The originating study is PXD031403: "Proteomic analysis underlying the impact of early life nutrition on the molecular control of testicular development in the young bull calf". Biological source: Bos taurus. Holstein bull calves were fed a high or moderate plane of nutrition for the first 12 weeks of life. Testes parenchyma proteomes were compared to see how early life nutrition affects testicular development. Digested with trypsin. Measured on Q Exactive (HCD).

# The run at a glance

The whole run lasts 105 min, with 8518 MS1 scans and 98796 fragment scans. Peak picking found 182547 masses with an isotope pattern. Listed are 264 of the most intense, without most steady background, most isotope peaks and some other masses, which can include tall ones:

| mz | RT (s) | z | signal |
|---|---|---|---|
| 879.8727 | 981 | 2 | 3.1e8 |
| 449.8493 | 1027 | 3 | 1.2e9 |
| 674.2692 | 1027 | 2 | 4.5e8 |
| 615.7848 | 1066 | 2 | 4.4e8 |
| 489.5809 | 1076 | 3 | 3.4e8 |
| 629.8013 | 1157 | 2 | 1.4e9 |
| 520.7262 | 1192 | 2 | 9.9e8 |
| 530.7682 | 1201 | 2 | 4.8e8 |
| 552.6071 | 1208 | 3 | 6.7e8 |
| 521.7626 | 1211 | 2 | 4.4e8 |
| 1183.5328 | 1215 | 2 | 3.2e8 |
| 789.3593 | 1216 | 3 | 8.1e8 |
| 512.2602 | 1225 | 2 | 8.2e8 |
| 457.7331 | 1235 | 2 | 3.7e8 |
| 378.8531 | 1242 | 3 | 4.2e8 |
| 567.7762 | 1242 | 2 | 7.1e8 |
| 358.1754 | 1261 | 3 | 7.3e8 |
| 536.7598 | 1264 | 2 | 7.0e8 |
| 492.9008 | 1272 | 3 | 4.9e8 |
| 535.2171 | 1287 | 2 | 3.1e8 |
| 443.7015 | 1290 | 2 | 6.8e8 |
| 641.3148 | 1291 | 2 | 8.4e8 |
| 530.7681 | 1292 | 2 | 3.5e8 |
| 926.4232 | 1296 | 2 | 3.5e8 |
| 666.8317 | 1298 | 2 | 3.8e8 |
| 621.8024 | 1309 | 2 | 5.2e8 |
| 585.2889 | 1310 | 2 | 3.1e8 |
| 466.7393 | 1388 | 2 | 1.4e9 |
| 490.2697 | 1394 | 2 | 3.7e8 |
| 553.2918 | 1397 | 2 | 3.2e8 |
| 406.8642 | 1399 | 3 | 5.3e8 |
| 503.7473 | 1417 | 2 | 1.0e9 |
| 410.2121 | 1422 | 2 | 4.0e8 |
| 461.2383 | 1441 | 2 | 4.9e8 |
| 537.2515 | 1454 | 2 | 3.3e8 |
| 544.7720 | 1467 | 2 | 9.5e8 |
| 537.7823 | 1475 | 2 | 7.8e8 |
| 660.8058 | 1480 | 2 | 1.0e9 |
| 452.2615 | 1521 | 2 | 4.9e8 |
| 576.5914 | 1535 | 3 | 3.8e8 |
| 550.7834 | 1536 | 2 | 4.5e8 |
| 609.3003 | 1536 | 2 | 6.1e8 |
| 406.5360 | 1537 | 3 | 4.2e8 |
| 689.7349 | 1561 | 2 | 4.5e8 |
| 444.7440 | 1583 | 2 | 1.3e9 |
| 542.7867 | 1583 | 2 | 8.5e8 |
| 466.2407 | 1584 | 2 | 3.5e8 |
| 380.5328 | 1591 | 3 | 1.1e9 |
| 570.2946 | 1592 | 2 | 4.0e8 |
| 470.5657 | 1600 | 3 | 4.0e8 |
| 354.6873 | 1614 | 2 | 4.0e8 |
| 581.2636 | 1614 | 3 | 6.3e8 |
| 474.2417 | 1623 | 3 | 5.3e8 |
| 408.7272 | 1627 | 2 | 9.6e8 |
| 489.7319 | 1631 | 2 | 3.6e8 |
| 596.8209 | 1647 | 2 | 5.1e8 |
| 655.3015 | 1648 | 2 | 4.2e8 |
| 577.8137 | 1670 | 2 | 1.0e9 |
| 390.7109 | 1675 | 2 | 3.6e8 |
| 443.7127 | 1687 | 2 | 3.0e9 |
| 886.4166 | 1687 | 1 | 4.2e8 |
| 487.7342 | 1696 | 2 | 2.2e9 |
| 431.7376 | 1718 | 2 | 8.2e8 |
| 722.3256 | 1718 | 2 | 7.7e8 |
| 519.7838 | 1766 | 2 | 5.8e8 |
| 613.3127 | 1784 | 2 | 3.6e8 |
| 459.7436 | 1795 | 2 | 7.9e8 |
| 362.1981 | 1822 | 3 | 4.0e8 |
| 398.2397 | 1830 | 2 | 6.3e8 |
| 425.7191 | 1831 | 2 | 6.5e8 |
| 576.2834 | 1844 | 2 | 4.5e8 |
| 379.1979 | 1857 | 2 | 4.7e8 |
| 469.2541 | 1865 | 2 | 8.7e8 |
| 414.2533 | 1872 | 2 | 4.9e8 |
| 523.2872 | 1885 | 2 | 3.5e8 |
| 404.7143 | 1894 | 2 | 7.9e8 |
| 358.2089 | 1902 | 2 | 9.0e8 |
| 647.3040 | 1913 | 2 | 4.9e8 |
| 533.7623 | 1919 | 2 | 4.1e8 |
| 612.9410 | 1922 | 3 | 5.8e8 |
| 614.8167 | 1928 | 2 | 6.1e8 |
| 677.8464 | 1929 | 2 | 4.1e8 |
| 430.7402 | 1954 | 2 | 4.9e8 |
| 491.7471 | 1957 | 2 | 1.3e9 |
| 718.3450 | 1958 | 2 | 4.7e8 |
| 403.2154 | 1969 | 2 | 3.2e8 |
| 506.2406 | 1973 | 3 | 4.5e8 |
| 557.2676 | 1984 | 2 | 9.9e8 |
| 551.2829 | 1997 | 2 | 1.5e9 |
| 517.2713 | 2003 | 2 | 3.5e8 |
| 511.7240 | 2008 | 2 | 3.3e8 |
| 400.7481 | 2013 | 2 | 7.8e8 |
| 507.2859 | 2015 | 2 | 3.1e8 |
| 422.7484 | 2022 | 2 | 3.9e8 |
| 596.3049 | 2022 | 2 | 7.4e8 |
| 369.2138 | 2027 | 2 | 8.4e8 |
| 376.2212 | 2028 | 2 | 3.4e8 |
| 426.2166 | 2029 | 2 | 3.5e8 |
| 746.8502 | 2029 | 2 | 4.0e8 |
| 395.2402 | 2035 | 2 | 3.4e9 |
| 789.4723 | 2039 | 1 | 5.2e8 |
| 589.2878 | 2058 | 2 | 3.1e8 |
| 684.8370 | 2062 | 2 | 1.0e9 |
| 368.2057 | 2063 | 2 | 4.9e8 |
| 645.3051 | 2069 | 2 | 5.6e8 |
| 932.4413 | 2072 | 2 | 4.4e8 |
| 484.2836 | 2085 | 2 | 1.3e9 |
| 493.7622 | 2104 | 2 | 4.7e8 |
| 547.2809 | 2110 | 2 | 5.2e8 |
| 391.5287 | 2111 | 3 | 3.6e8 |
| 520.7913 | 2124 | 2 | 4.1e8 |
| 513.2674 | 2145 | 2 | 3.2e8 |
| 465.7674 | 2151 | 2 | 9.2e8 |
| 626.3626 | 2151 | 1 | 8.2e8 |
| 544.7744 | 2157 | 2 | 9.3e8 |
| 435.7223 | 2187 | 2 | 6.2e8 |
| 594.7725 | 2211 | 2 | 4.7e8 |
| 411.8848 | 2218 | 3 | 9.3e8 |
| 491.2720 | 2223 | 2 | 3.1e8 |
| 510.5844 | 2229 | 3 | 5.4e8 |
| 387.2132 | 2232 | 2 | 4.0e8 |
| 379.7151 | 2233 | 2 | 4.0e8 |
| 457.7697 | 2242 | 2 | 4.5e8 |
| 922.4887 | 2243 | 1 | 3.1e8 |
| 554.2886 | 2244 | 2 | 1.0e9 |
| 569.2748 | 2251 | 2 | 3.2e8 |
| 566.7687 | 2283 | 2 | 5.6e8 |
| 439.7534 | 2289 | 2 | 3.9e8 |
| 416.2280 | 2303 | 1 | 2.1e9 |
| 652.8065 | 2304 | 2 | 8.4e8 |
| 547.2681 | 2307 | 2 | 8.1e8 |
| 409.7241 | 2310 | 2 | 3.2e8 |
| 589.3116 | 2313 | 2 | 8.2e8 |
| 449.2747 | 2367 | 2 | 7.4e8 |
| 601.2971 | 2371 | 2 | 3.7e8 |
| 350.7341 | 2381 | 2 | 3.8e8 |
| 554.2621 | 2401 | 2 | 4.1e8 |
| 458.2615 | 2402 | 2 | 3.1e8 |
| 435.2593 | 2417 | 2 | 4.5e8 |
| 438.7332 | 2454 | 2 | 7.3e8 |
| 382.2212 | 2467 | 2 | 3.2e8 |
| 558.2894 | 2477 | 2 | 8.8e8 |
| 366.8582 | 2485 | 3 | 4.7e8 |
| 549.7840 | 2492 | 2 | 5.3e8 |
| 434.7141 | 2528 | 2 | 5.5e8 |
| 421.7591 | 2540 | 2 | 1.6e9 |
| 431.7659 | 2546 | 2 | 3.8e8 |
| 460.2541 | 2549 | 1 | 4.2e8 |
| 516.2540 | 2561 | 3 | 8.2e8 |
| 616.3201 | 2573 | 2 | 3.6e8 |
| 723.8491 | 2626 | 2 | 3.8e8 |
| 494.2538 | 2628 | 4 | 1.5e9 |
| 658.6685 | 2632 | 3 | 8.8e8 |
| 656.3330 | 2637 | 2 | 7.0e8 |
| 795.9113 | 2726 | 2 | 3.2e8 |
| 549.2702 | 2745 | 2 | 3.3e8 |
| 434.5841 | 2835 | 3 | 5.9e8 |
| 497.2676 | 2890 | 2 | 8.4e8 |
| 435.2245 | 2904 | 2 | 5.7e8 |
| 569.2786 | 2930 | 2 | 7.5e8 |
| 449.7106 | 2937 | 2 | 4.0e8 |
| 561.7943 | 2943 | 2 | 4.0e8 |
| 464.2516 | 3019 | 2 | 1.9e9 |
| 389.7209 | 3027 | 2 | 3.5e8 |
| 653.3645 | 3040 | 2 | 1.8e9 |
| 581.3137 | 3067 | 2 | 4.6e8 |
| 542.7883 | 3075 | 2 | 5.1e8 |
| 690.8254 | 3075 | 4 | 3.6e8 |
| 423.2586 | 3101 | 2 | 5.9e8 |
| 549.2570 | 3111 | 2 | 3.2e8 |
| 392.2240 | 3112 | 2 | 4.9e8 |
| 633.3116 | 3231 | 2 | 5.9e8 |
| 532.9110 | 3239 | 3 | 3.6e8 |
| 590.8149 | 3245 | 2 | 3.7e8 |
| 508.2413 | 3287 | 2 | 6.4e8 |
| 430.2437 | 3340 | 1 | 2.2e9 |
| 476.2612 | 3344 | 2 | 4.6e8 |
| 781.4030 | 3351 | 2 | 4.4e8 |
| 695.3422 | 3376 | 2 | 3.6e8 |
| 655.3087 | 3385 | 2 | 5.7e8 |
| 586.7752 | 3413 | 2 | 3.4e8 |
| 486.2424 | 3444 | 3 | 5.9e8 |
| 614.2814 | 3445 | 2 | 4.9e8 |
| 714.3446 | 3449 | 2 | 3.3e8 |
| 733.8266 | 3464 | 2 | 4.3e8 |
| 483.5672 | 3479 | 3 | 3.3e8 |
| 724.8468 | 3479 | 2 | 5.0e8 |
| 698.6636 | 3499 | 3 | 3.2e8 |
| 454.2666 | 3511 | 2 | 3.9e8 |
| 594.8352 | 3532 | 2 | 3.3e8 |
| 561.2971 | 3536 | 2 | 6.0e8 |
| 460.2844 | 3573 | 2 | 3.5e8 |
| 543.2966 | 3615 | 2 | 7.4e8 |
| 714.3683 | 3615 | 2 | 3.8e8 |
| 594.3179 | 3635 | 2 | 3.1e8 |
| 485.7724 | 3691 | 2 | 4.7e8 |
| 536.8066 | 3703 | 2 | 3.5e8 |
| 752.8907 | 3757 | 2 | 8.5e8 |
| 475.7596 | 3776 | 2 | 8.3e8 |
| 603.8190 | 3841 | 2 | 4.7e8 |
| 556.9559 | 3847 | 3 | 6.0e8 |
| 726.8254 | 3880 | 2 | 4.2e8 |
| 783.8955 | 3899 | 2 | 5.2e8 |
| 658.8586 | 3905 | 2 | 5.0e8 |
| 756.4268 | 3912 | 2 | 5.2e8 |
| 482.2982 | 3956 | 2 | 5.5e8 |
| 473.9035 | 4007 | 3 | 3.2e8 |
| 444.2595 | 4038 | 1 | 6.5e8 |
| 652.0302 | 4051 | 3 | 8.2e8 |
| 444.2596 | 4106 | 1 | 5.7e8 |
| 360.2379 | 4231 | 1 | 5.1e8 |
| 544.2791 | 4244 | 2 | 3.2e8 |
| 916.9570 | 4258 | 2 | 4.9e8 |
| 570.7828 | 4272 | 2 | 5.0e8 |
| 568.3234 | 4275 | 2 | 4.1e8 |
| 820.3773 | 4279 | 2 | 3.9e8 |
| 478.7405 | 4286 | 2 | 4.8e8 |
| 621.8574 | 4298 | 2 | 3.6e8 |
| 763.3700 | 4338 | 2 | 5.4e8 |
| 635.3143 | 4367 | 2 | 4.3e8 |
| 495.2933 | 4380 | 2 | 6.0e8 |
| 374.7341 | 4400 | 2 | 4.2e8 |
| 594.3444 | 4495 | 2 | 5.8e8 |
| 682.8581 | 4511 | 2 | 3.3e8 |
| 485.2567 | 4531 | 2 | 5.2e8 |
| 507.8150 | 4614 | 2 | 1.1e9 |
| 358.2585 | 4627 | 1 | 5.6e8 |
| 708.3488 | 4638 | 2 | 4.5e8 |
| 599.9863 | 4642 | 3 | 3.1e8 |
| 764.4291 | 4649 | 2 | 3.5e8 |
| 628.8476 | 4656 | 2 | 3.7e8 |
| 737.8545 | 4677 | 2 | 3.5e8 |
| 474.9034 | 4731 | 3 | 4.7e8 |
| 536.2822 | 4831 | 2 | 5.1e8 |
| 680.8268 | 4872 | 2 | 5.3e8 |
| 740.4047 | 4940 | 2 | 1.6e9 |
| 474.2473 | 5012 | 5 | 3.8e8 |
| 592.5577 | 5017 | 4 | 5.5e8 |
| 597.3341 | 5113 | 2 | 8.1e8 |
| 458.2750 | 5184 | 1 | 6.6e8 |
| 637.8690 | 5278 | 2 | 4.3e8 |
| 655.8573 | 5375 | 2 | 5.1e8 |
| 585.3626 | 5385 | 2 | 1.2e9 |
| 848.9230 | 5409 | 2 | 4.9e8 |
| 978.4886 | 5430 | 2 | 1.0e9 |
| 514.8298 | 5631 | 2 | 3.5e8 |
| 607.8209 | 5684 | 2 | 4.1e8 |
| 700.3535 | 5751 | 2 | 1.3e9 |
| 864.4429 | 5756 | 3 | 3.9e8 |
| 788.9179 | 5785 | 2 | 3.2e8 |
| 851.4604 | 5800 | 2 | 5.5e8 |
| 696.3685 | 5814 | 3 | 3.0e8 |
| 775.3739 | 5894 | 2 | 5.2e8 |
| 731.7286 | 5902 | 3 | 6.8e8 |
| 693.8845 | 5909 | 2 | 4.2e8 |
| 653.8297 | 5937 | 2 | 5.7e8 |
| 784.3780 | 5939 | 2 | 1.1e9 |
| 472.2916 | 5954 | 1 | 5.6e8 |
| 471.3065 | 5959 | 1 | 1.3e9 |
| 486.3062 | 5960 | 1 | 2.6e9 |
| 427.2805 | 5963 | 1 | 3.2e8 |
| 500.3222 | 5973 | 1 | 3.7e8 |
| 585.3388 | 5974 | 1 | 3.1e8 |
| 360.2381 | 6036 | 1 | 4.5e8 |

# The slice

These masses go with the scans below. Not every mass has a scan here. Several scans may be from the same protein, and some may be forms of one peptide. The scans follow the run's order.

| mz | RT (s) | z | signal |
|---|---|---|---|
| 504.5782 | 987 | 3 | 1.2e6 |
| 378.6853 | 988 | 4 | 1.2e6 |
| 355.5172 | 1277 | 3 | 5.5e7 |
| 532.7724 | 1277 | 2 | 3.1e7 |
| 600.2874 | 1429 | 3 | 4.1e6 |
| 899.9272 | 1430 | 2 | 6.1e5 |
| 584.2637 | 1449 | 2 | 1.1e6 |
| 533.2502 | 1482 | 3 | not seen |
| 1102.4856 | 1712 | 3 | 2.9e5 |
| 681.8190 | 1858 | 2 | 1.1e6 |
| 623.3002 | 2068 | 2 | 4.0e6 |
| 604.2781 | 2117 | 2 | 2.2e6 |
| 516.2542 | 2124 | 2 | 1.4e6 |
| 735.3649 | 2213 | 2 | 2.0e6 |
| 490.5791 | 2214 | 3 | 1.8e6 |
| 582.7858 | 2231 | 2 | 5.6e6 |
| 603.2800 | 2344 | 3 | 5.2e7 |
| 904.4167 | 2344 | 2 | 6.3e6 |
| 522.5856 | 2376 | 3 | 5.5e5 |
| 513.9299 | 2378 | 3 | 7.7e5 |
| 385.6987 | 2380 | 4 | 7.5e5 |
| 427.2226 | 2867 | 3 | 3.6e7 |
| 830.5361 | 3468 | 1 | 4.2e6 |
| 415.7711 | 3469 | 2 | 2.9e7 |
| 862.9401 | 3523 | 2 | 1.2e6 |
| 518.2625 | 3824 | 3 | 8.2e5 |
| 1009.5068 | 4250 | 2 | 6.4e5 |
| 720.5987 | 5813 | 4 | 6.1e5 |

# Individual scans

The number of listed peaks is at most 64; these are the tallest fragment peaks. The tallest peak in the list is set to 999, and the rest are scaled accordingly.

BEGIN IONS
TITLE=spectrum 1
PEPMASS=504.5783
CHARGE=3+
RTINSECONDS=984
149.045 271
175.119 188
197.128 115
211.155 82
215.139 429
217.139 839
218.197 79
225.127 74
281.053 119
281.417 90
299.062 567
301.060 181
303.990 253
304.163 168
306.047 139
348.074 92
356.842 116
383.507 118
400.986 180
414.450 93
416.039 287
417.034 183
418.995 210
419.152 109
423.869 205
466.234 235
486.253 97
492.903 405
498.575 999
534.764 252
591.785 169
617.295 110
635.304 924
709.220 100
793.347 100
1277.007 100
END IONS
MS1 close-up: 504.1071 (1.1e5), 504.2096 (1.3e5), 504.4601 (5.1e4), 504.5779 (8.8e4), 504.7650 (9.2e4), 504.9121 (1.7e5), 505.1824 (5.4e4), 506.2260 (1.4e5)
Plausible peptides:
1. ELSNHNERVEER | very strong, 99%
Peak labels:
m/z 498.58: precursor-H2O^3+
m/z 635.30: y10^2+
m/z 215.14: a2
m/z 534.76: y8^2+
m/z 466.23: y7^2+
m/z 423.87: y10^3+
m/z 175.12: y1
m/z 591.79: y9^2+
m/z 304.16: y2
m/z 225.13: b2-H2O

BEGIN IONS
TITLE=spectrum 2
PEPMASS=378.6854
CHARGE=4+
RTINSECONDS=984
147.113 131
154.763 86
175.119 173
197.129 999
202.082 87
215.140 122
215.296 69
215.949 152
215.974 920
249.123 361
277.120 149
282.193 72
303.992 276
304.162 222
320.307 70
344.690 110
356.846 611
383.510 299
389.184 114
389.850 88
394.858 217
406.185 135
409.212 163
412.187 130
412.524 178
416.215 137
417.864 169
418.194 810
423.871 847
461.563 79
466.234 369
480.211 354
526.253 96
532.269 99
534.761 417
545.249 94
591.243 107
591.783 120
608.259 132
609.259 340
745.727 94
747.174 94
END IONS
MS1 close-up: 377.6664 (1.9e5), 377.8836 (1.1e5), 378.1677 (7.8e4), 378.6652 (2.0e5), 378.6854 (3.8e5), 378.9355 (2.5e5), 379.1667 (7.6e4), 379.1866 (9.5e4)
The same neutral mass as scan 1, in a different charge state and at about the same time. Recurring here: scan 1's y1, y2, y7^2+, y8^2+, y9^2+ and y10^3+.
Plausible peptides:
1. ELSNHNERVEER | very strong, 99%
Peak labels:
m/z 423.87: y10^3+
m/z 356.85: y8^3+
m/z 534.76: y8^2+
m/z 466.23: y7^2+
m/z 304.16: y2
m/z 394.86: y9^3+
m/z 175.12: y1
m/z 409.21: y6^2+
m/z 215.14: a2
m/z 591.78: y9^2+
m/z 344.69: y5^2+
m/z 532.27: y4
m/z 526.25: y8-NH3^2+
m/z 461.56: y11^3+

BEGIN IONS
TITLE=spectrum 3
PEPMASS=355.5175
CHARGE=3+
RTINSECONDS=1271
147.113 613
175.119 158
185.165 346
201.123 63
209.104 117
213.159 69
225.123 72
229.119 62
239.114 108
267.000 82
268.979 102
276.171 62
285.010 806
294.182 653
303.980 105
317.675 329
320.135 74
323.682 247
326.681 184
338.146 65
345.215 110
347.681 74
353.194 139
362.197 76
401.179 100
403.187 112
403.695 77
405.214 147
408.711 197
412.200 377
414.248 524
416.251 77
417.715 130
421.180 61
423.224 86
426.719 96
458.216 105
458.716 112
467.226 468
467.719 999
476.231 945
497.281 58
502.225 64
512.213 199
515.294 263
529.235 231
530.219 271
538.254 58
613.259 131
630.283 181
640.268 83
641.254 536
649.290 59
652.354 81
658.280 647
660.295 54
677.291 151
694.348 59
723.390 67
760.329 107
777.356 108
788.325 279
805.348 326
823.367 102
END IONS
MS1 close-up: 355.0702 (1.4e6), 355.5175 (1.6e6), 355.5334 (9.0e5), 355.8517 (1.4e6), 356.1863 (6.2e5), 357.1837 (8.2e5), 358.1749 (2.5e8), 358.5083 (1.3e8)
Plausible peptides:
1. IQERDEFK | very strong, 99%
Peak labels:
m/z 467.72: y7-NH3^2+
m/z 476.23: y7^2+
m/z 294.18: y2
m/z 147.11: y1
m/z 467.23: y7-H2O^2+
m/z 412.20: y6^2+
m/z 530.22: int(ERDE)
m/z 529.24: int(QERD)
m/z 405.21: y3-H2O
m/z 401.18: int(ERD)
m/z 423.22: y3
m/z 347.68: y5^2+
m/z 225.12: b2-NH3
m/z 276.17: y2-H2O
m/z 694.35: y5
m/z 538.25: y4
Likely interfering peptide: LVEAHTPAAR, charge 3, m/z 355.53; its peaks: y1 175.12, b2 213.16, y4 414.25, y5 515.29, y6 652.35, y7 723.39

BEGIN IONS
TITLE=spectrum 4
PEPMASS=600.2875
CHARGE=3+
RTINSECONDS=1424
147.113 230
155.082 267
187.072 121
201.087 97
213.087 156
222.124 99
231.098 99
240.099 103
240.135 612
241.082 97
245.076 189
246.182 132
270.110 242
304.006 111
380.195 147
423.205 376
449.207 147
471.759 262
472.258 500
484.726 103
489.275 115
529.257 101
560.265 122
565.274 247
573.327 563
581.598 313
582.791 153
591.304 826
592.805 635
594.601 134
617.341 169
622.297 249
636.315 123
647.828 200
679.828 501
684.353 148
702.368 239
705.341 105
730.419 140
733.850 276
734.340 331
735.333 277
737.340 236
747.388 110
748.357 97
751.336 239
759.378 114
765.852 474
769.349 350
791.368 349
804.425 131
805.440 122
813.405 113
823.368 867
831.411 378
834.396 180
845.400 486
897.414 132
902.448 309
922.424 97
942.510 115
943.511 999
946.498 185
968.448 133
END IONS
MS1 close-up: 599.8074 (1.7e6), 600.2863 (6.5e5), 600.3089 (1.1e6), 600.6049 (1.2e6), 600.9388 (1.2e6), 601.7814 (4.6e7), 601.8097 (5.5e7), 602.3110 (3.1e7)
Plausible peptides:
1. EERPAGEQAEEPTEVK | strong, 90%
Peak labels:
m/z 573.33: y5
m/z 831.41: y7
m/z 769.35: b7
m/z 902.45: y8
m/z 622.30: b6-H2O
m/z 565.27: b5-H2O
m/z 702.37: y6
m/z 751.34: b7-H2O
m/z 147.11: y1
m/z 684.35: y6-H2O
m/z 449.21: b8^2+
m/z 968.45: b9
m/z 246.18: y2
m/z 897.41: b8
m/z 813.41: y7-H2O
m/z 484.73: b9^2+
m/z 231.10: a2
m/z 241.08: b2-H2O

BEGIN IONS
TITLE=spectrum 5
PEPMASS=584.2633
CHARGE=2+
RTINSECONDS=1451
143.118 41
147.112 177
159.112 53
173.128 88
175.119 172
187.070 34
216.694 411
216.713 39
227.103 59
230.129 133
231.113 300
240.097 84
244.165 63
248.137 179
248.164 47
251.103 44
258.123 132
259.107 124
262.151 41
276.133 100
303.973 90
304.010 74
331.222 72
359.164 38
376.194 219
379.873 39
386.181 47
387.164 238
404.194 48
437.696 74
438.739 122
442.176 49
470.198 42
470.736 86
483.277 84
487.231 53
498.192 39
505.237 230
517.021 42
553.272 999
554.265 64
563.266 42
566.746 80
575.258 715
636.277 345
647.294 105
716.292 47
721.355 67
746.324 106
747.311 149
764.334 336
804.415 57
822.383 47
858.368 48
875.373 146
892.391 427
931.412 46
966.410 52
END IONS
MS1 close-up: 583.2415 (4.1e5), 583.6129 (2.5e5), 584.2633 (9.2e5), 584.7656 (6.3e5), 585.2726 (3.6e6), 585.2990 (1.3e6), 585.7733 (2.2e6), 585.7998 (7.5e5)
Plausible peptides:
1. QFQQMENSR | very strong, 99%
Peak labels:
m/z 575.26: precursor-H2O^2+
m/z 892.39: y7
m/z 636.28: y5
m/z 764.33: y6
m/z 387.16: b3-NH3
m/z 505.24: y4
m/z 376.19: y3
m/z 248.14: a2
m/z 175.12: y1
m/z 747.31: y6-NH3
m/z 875.37: y7-NH3
m/z 258.12: b2-H2O
m/z 259.11: b2-NH3
m/z 746.32: y6-H2O
m/z 276.13: b2
m/z 437.70: y7-H2O^2+
m/z 487.23: y4-H2O
m/z 404.19: b3
m/z 386.18: b3-H2O
m/z 262.15: y2
m/z 359.16: y3-NH3

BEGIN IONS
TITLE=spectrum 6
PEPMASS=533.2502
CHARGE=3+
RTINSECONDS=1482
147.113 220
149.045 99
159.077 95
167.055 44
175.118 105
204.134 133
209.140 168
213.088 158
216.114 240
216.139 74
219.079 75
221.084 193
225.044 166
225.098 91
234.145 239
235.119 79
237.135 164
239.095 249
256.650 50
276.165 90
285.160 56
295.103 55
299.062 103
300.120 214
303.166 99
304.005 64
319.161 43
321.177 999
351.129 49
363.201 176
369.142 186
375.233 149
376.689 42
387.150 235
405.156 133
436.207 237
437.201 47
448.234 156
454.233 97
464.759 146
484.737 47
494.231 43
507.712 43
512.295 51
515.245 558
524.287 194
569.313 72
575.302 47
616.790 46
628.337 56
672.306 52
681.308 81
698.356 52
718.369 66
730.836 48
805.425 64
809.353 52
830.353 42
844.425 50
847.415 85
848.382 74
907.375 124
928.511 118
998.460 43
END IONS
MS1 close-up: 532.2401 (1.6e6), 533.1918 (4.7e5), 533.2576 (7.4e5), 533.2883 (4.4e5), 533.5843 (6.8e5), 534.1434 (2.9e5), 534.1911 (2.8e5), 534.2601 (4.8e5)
Plausible peptides:
1. HVESFGDQEH[+57.0215]VTR | weak, 60%
2. HVESFGDQE[+57.0215]HVTR | very weak, 10%
The fragments leave the site open.
Peak labels (first sequence):
m/z 209.14: a2
m/z 237.14: b2
m/z 375.23: y3
m/z 175.12: y1
m/z 276.17: y2
m/z 681.31: y11^2+
m/z 569.31: y4
m/z 285.16: y4^2+
m/z 698.36: y5
m/z 672.31: y11-H2O^2+
m/z 730.84: y12^2+
m/z 616.79: y10^2+
m/z 998.46: y8

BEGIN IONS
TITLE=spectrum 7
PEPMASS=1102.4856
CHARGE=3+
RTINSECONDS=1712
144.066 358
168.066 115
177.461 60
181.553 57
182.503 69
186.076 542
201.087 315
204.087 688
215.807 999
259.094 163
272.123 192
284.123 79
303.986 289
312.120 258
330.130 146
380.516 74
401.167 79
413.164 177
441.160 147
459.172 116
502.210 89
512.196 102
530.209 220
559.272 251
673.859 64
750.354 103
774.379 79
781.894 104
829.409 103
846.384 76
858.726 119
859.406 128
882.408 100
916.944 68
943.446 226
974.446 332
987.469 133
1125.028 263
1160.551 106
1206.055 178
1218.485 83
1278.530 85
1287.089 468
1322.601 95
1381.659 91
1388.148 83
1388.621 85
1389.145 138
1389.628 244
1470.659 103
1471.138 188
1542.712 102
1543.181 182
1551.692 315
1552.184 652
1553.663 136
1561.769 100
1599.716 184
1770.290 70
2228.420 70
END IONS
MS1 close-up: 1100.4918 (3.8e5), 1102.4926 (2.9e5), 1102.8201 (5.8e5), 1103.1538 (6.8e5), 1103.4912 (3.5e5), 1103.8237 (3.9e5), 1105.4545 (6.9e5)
Plausible peptides: unknown

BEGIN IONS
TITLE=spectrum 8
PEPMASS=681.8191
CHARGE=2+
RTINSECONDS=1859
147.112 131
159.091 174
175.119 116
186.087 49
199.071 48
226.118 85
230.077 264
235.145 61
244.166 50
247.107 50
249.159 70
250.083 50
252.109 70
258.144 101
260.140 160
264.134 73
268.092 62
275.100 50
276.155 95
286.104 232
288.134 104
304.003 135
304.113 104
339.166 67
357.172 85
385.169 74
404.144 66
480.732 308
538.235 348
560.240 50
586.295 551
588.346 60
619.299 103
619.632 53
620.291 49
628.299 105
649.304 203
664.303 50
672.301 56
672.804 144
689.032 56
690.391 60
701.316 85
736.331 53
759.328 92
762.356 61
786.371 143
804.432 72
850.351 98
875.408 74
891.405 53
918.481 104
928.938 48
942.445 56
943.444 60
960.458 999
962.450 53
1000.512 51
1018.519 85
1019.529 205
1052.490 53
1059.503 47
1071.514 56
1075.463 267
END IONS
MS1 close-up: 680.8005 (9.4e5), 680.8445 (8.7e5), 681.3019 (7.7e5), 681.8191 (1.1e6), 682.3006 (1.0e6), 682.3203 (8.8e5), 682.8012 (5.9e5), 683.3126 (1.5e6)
Plausible peptides:
1. QYEQLDPGEQR | strong, 85%
2. ESSVPTC[+57.0215]QGELR | very weak, 5%
More than one peptide fits the precursor and some of the fragments.
Peak labels (first sequence):
m/z 586.30: y5
m/z 672.80: precursor-H2O^2+
m/z 175.12: y1
m/z 759.33: b6-H2O
m/z 701.32: y6
m/z 264.13: a2
m/z 404.14: b3-NH3
m/z 1071.51: y9
m/z 275.10: b2-NH3

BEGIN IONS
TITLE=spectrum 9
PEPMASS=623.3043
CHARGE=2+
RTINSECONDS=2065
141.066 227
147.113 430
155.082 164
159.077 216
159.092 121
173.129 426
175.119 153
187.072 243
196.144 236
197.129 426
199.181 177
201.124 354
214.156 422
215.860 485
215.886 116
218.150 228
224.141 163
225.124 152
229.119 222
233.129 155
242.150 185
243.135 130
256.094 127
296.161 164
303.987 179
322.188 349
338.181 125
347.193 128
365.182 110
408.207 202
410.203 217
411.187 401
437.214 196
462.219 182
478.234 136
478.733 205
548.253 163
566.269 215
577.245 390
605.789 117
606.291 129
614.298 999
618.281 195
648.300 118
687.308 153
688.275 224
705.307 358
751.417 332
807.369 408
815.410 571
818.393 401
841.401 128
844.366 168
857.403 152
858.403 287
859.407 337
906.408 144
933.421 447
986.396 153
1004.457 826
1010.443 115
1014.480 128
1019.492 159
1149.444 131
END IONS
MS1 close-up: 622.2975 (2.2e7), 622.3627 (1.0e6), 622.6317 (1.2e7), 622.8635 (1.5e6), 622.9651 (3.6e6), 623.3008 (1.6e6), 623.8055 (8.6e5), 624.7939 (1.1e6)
Plausible peptides:
1. QLADLQDDEAK | very strong, 99%
Peak labels:
m/z 614.30: precursor-H2O^2+
m/z 1004.46: y9
m/z 933.42: y8
m/z 147.11: y1
m/z 214.16: a2
m/z 411.19: b4-NH3
m/z 818.39: y7
m/z 577.25: y5
m/z 705.31: y6
m/z 201.12: y2-NH3
m/z 187.07: int(AD)
m/z 218.15: y2
m/z 688.28: y6-NH3
m/z 229.12: int(DL)
m/z 410.20: b4-H2O
m/z 159.08: int(AD-CO)
m/z 242.15: b2
m/z 462.22: y4
m/z 296.16: b3-NH3
m/z 224.14: b2-H2O
m/z 225.12: b2-NH3
m/z 347.19: y3
m/z 1010.44: b9-H2O

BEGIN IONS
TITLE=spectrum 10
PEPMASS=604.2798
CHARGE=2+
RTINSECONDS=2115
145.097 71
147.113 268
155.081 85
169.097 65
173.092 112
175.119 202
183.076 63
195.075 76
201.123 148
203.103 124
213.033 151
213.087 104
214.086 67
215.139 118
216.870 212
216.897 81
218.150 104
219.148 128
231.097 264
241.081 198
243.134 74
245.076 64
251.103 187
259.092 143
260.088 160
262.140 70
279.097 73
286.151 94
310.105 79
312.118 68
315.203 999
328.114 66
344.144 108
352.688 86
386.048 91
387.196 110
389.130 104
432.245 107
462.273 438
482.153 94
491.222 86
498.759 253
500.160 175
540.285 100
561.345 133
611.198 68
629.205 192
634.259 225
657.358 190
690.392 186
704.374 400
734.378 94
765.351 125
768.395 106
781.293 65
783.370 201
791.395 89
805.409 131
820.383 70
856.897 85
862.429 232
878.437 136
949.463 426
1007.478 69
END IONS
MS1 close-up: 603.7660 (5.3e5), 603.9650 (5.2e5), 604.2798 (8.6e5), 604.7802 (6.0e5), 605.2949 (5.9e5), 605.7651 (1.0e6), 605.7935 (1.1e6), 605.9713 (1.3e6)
Plausible peptides:
1. EESGDEVFPAK | very strong, 99%
Peak labels:
m/z 315.20: y3
m/z 462.27: y4
m/z 949.46: y9
m/z 147.11: y1
m/z 231.10: a2
m/z 862.43: y8
m/z 241.08: b2-H2O
m/z 629.21: b6-H2O
m/z 500.16: b5-H2O
m/z 260.09: int(SGD)
m/z 201.12: y2-NH3
m/z 259.09: b2
m/z 561.35: y5
m/z 805.41: y7
m/z 344.14: int(DEV)
m/z 218.15: y2
m/z 389.13: int(ESGD)
m/z 328.11: b3-H2O
m/z 169.10: int(PA)
m/z 245.08: int(DE)

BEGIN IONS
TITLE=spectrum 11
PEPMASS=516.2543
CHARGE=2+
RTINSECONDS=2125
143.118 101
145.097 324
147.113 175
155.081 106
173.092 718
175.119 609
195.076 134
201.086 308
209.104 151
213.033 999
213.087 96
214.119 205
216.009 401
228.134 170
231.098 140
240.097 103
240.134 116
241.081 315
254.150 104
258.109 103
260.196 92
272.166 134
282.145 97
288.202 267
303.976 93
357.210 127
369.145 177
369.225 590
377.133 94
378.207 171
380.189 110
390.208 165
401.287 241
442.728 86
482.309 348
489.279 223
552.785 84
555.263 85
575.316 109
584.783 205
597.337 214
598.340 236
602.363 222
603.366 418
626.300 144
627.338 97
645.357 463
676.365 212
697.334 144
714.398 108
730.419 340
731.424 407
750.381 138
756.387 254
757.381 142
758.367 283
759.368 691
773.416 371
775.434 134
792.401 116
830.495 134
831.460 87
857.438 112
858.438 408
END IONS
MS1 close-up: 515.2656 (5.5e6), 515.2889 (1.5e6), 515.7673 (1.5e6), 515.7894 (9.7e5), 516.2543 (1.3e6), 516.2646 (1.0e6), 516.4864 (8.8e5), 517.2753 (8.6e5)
Plausible peptides:
1. EEQEDLLR | strong, 95%
Peak labels:
m/z 175.12: y1
m/z 645.36: y5
m/z 773.42: y6
m/z 241.08: b2-H2O
m/z 288.20: y2
m/z 756.39: y6-NH3
m/z 401.29: y3
m/z 369.15: b3-H2O
m/z 378.21: y6-H2O^2+
m/z 231.10: a2
m/z 442.73: y7-H2O^2+
Likely interfering peptide: EAVQLVNTR, charge 2, m/z 515.29; its peaks: b2 201.09, y3 390.21, y4 489.28, y5 602.36, y6 730.42

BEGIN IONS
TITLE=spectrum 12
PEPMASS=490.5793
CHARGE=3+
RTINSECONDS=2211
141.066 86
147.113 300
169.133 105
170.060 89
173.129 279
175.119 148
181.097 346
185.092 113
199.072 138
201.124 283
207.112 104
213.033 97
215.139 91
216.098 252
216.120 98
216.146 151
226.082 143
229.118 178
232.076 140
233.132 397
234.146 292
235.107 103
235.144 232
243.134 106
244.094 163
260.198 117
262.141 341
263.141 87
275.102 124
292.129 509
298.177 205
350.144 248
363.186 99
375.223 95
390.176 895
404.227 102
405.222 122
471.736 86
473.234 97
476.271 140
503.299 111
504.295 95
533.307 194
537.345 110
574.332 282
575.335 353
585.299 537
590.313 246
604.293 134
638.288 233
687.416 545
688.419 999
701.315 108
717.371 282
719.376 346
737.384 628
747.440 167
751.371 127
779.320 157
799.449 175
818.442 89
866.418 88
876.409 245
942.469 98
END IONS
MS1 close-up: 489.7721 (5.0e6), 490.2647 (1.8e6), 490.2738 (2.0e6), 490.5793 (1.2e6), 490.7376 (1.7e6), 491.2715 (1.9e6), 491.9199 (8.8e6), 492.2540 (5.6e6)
Plausible peptides:
1. ADLEVLQSQHDSK | strong, 90%
Peak labels:
m/z 147.11: y1
m/z 234.15: y2
m/z 701.32: y6
m/z 235.11: y4-NH3^2+
m/z 942.47: y8
m/z 471.74: y8^2+

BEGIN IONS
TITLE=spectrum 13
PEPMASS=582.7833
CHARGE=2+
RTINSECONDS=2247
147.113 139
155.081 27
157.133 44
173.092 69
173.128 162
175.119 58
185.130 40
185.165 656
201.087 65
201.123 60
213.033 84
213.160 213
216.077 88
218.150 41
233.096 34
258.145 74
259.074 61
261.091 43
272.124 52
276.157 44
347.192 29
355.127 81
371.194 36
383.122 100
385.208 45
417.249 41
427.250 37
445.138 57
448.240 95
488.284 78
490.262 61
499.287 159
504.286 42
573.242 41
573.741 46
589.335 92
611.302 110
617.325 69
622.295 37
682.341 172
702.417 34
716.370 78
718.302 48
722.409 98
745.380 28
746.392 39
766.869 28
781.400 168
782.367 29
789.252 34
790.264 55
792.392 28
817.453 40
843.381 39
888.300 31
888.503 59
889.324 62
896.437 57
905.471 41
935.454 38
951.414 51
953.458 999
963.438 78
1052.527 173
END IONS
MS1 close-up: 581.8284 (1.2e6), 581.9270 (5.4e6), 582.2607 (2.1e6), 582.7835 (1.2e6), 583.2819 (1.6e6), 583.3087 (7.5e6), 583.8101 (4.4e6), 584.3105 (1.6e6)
Plausible peptides:
1. EM[+15.9949]ADIVEVSR | strong, 90%
Peak labels:
m/z 589.34: y5
m/z 490.26: y4
m/z 259.07: b2-H2O
m/z 175.12: y1
m/z 445.14: b4-H2O
m/z 817.45: y7
m/z 702.42: y6
Likely interfering peptide: IVGDVAYTEAK, charge 2, m/z 583.31; its peaks: y1 147.11, b2 213.16, y2 218.15, y3 347.19, b4 385.21, y4 448.24, y5 611.30, y6 682.34, y8 896.44, y9 953.46, y10 1052.53

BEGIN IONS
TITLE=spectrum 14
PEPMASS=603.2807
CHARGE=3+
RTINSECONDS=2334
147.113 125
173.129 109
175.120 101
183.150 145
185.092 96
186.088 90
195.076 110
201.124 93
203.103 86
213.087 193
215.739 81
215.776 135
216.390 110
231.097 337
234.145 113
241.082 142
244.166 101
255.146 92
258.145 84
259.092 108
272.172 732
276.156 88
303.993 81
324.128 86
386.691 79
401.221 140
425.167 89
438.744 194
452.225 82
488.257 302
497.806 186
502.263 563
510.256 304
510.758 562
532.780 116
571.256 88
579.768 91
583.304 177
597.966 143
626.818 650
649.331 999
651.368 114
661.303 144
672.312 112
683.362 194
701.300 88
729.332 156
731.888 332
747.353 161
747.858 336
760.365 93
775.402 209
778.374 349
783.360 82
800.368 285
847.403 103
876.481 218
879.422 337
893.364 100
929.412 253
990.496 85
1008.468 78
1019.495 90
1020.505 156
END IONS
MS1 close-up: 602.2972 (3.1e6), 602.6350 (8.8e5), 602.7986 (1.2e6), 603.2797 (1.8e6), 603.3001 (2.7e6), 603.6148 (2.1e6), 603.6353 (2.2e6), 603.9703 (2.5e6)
Plausible peptides:
1. VSHQGYGAETEFTEPR | very strong, 99%
Peak labels:
m/z 649.33: y5
m/z 272.17: y2
m/z 502.26: y4
m/z 778.37: y6
m/z 879.42: y7
m/z 800.37: b8
m/z 929.41: b9
m/z 729.33: b7
m/z 672.31: b6
m/z 175.12: y1
m/z 760.37: y6-H2O
m/z 255.15: y2-NH3
m/z 571.26: b11-H2O^2+
m/z 452.23: b4
m/z 1008.47: y8

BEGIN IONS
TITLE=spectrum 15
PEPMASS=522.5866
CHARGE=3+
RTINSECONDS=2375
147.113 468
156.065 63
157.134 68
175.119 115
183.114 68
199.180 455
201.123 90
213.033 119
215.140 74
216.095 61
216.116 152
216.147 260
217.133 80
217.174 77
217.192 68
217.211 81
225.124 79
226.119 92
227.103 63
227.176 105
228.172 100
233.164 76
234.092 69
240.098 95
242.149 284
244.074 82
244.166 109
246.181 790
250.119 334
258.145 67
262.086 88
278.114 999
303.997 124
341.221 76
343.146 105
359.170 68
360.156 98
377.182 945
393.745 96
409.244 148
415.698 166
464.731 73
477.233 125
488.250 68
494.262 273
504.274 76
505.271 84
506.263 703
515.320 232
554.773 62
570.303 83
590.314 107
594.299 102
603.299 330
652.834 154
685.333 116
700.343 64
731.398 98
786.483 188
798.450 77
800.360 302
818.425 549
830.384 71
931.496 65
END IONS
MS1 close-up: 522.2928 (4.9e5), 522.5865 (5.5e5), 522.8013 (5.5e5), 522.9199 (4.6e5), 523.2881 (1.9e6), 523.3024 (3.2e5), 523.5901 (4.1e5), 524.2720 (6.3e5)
Plausible peptides:
1. C[+57.0215]TVPFDKETGFHK | strong, 90%
Peak labels:
m/z 147.11: y1
m/z 603.30: y10^2+
m/z 415.70: b7-H2O^2+
m/z 652.83: y11^2+
m/z 343.15: b3-H2O
m/z 594.30: y10-H2O^2+
m/z 262.09: b2
m/z 244.07: b2-H2O
m/z 830.38: b7-H2O
m/z 234.09: a2
m/z 700.34: y6-H2O
m/z 554.77: y9^2+

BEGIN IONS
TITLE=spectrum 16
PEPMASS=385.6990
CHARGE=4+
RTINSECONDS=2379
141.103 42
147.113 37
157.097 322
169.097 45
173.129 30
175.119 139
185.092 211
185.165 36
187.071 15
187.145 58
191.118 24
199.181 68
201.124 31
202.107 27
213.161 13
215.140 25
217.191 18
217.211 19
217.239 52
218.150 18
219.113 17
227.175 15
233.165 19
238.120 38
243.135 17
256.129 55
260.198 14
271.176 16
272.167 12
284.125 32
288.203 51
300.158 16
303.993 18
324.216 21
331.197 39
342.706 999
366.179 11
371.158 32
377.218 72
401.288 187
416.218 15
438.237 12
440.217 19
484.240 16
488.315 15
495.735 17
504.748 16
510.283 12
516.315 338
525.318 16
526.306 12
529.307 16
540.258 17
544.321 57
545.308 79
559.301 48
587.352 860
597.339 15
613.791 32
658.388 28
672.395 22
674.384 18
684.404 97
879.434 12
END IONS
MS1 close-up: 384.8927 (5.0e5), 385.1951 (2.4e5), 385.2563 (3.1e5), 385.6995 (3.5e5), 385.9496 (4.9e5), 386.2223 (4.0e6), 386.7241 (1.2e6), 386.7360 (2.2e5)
Plausible peptides:
1. VTIFAEGC[+57.0215]HGHLAK | strong, 90%
Peak labels:
m/z 147.11: y1
m/z 613.79: y11^2+
m/z 201.12: b2
m/z 173.13: a2
m/z 440.22: y8^2+
m/z 218.15: y2
m/z 540.26: y10^2+
m/z 495.74: y9-H2O^2+
m/z 525.32: y5
m/z 879.43: y8
Likely interfering peptide: SPADLIR, charge 2, m/z 386.22; its peaks: y1 175.12, b2 185.09, b3 256.13, y2 288.20, b4 371.16, y3 401.29, b5 484.24, y4 516.32, y5 587.35, y6 684.40

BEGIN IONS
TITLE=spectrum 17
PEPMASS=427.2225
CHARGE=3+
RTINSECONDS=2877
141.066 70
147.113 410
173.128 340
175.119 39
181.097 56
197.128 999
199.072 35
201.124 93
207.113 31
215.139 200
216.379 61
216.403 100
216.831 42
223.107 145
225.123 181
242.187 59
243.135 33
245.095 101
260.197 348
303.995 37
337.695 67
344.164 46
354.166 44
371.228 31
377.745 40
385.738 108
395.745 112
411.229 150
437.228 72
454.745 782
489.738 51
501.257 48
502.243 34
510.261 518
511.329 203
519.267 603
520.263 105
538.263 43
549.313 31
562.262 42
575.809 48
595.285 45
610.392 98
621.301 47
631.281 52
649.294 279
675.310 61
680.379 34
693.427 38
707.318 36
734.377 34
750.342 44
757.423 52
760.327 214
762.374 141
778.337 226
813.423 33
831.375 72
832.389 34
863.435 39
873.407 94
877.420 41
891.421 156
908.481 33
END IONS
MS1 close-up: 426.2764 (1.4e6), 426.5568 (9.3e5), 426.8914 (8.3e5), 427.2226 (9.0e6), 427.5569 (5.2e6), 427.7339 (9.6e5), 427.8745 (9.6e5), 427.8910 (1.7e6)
Plausible peptides:
1. ELESFREELK | very strong, 99%
Peak labels:
m/z 454.75: y7^2+
m/z 519.27: y8^2+
m/z 510.26: y8-H2O^2+
m/z 147.11: y1
m/z 260.20: y2
m/z 215.14: a2
m/z 225.12: b2-H2O
m/z 891.42: b7
m/z 411.23: y6^2+
m/z 762.37: b6
m/z 873.41: b7-H2O
m/z 337.70: y5^2+
m/z 242.19: y2-H2O
m/z 575.81: y9^2+
m/z 501.26: y4-NH3
m/z 354.17: b3-H2O
m/z 562.26: int(FREE)
m/z 908.48: y7
m/z 243.14: b2
m/z 371.23: y3-H2O

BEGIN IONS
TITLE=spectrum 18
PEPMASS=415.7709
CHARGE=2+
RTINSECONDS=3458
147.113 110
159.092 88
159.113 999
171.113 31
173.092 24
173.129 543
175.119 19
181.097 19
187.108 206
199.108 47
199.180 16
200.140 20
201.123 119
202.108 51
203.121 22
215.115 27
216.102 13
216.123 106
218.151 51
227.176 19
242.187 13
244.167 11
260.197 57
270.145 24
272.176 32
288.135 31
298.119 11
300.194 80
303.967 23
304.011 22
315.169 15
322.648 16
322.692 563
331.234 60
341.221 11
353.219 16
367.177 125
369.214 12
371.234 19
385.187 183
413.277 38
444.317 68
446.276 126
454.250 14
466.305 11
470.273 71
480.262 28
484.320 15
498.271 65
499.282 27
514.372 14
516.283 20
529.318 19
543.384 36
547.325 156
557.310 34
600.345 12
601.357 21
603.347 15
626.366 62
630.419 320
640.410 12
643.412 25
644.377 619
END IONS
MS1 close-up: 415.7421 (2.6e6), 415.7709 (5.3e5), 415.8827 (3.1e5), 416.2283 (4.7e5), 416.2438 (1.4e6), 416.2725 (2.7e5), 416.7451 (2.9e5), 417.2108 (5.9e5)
Plausible peptides:
1. SLSVILAK | very strong, 99%
Peak labels:
m/z 173.13: a2
m/z 630.42: y6
m/z 201.12: b2
m/z 147.11: y1
m/z 300.19: int(LSV)
m/z 444.32: y4
m/z 331.23: y3
m/z 218.15: y2
m/z 413.28: int(LSVI)
m/z 543.38: y5
m/z 270.15: b3-H2O
m/z 200.14: y2-H2O
m/z 369.21: b4-H2O

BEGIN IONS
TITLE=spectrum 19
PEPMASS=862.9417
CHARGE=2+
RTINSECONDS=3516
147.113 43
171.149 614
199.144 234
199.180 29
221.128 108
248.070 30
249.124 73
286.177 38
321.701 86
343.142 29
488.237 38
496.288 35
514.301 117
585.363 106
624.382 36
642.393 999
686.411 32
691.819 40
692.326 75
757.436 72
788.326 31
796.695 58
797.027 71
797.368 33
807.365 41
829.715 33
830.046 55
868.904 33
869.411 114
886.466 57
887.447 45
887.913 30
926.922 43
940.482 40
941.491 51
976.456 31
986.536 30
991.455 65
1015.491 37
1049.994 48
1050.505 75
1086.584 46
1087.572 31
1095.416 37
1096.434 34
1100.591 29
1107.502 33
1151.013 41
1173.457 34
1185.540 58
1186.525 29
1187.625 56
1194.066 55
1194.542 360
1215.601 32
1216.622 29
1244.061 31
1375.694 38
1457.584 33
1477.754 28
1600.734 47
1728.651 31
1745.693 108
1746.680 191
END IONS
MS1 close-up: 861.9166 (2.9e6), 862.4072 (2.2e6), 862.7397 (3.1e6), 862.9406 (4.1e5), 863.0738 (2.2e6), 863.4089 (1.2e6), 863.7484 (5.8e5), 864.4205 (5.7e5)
Plausible peptides:
1. TFTSTSNTQATPDLLK | strong, 90%
Peak labels:
m/z 221.13: a2
m/z 585.36: y5
m/z 249.12: b2
m/z 757.44: y7
m/z 1187.63: y11
m/z 147.11: y1
m/z 1375.69: y13
m/z 686.41: y6
m/z 986.54: y9
m/z 1100.59: y10

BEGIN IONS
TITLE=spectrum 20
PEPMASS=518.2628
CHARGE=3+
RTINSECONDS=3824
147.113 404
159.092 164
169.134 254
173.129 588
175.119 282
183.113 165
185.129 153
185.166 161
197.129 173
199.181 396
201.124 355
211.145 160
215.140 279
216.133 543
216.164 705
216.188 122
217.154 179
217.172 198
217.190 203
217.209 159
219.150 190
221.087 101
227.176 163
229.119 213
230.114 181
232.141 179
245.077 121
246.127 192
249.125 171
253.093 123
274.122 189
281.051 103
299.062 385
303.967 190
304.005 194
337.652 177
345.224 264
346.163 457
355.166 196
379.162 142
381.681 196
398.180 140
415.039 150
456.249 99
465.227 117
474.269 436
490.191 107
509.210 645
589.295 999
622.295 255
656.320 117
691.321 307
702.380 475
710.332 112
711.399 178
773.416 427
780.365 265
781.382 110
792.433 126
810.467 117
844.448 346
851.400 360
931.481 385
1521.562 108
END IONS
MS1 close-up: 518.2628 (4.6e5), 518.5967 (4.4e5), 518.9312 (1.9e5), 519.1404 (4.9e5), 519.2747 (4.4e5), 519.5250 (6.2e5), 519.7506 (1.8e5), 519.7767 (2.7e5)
Plausible peptides:
1. HDQQLSAALDELGR | very strong, 99%
Peak labels:
m/z 589.30: y5
m/z 509.21: b4
m/z 173.13: int(LS-CO)
m/z 702.38: y6
m/z 346.16: b6-H2O^2+
m/z 474.27: y4
m/z 773.42: y7
m/z 931.48: y9
m/z 851.40: b8
m/z 201.12: int(LS)
m/z 844.45: y8
m/z 691.32: b6-H2O
m/z 175.12: y1
m/z 780.37: b7
m/z 345.22: y3
m/z 622.30: b5
m/z 229.12: int(LD)
m/z 381.68: b7-H2O^2+
m/z 355.17: b6^2+
m/z 230.11: int(SAA)
m/z 232.14: y2
m/z 183.11: int(LS-H2O)
m/z 185.13: int(AL)
m/z 253.09: b2
m/z 245.08: int(DE)

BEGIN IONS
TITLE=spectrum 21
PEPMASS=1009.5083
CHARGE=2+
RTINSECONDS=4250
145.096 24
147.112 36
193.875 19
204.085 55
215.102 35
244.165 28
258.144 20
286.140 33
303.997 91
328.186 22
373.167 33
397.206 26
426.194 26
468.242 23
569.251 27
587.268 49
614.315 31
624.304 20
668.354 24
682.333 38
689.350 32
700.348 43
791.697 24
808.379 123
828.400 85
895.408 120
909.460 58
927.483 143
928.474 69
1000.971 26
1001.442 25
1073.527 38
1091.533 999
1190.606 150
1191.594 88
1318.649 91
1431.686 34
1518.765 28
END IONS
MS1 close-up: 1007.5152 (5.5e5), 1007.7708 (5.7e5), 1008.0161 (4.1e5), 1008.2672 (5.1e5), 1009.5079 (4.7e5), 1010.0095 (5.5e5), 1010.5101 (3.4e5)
Plausible peptides:
1. DVLGDSLQVPVSPSSSTSSR | very strong, 99%
Peak labels:
m/z 1091.53: y11
m/z 1190.61: y12
m/z 927.48: b9
m/z 808.38: y8
m/z 895.41: y9
m/z 1318.65: y13
m/z 828.40: b8
m/z 909.46: b9-H2O
m/z 587.27: b6
m/z 700.35: b7
m/z 682.33: b7-H2O
m/z 1073.53: y11-H2O
m/z 215.10: b2
m/z 286.14: int(LGD)
m/z 1518.77: y15
m/z 569.25: b6-H2O
m/z 468.24: int(PVSPS)
m/z 328.19: b3
m/z 624.30: y6

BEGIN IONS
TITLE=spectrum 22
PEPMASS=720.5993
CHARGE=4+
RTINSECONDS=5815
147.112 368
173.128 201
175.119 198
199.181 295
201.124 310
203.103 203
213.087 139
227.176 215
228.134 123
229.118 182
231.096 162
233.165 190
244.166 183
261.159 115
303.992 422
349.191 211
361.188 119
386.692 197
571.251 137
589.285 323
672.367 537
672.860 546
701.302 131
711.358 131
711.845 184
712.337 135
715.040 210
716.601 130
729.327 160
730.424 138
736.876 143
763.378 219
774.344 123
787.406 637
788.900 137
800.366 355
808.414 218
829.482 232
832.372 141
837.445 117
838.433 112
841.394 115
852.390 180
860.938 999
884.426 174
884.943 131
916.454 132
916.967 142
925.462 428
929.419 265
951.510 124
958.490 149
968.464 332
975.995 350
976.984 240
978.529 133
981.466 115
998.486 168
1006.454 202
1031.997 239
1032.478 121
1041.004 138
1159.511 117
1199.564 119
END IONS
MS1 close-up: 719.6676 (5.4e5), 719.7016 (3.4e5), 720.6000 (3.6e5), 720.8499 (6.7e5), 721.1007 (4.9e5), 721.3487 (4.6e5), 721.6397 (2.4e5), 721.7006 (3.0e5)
Compared with scan 14, the neutral mass is about 1071.55 Da heavier. The peaks in common include that scan's b7, b8 and b9.
Plausible peptides:
1. VSHQGYGAETEFTEPRVLDLWDMAK | strong, 90%
Peak labels:
m/z 860.94: y14^2+
m/z 787.41: y13^2+
m/z 672.37: y11^2+
m/z 925.46: y15^2+
m/z 147.11: y1
m/z 800.37: b8
m/z 976.00: y16^2+
m/z 201.12: y2-NH3
m/z 929.42: b9
m/z 1032.00: y17-NH3^2+
m/z 763.38: y6
m/z 349.19: y3
m/z 203.10: int(ET-CO)
m/z 229.12: int(LD)
m/z 231.10: int(ET)
m/z 729.33: b7
m/z 736.88: y12^2+
m/z 213.09: int(ET-H2O)
m/z 571.25: b11-H2O^2+
m/z 916.45: y15-H2O^2+
m/z 1199.56: b21-H2O^2+
m/z 1159.51: b11

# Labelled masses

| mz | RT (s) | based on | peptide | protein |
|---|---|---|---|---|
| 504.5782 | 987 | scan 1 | ELSNHNERVEER | CLASP1 |
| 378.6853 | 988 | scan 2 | ELSNHNERVEER | CLASP1 |
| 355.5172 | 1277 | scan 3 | IQERDEFK | LRPAP1 |
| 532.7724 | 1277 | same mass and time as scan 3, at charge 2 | IQERDEFK | LRPAP1 |
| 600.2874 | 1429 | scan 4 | EERPAGEQAEEPTEVK | RCSD1 |
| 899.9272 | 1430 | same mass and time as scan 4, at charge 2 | EERPAGEQAEEPTEVK | RCSD1 |
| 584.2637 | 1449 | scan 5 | QFQQMENSR | PALM2 |
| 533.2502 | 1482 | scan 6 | HVESFGDQEH[+57.0215]VTR (uncertain) | LRPAP1, if the peptide is right |
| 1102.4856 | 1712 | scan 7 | not assigned | - |
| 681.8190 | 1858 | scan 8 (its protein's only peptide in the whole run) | QYEQLDPGEQR | AMZ2 (rests on one peptide) |
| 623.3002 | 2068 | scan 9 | QLADLQDDEAK | CGNL1 |
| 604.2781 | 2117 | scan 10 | EESGDEVFPAK | RCSD1 |
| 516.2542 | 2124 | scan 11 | EEQEDLLR | CGNL1 |
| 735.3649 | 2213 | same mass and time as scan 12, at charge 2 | ADLEVLQSQHDSK | CGNL1 |
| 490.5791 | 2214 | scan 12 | ADLEVLQSQHDSK | CGNL1 |
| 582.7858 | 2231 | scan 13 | EM[+15.9949]ADIVEVSR | CGNL1 |
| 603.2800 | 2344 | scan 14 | VSHQGYGAETEFTEPR | LRPAP1 |
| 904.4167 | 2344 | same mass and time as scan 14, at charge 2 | VSHQGYGAETEFTEPR | LRPAP1 |
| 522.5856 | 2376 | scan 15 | C[+57.0215]TVPFDKETGFHK | SLIRP |
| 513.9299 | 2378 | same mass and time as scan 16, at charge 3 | VTIFAEGC[+57.0215]HGHLAK | ETFDH |
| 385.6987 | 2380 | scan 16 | VTIFAEGC[+57.0215]HGHLAK | ETFDH |
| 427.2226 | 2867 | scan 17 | ELESFREELK | LRPAP1 |
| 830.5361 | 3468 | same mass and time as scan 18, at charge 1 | SLSVILAK | LRPAP1 |
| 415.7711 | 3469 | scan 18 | SLSVILAK | LRPAP1 |
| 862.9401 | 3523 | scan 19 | TFTSTSNTQATPDLLK | CGNL1 |
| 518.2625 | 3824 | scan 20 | HDQQLSAALDELGR | VMAC |
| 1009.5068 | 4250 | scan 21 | DVLGDSLQVPVSPSSSTSSR | PALM2 |
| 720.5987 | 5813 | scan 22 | VSHQGYGAETEFTEPRVLDLWDMAK | LRPAP1 |

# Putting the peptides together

- Scans 3, 14, 17, 18 and 22: 5 peptides of LDL receptor related protein associated protein 1 (LRPAP1, A0A3Q1MD85). These scans cover residues 89-96, 118-125, 251-275 and 283-292 of its 367 residues. Scan 6 may belong here too.
- Scans 4 and 10: 2 peptides of CapZ-interacting protein (RCSD1, Q3ZBT0). These scans cover residues 200-210 and 274-289 of its 381 residues.
- Scans 5 and 21: 2 peptides of Paralemmin 2 (PALM2, F1N1T3). These scans cover residues 182-201 and 366-374 of its 912 residues.
- Scans 9, 11, 12, 13 and 19: 5 peptides of Cingulin like 1 (CGNL1, G5E5V6). These scans cover residues 517-532, 640-652, 738-745, 842-852 and 947-956 of its 1293 residues.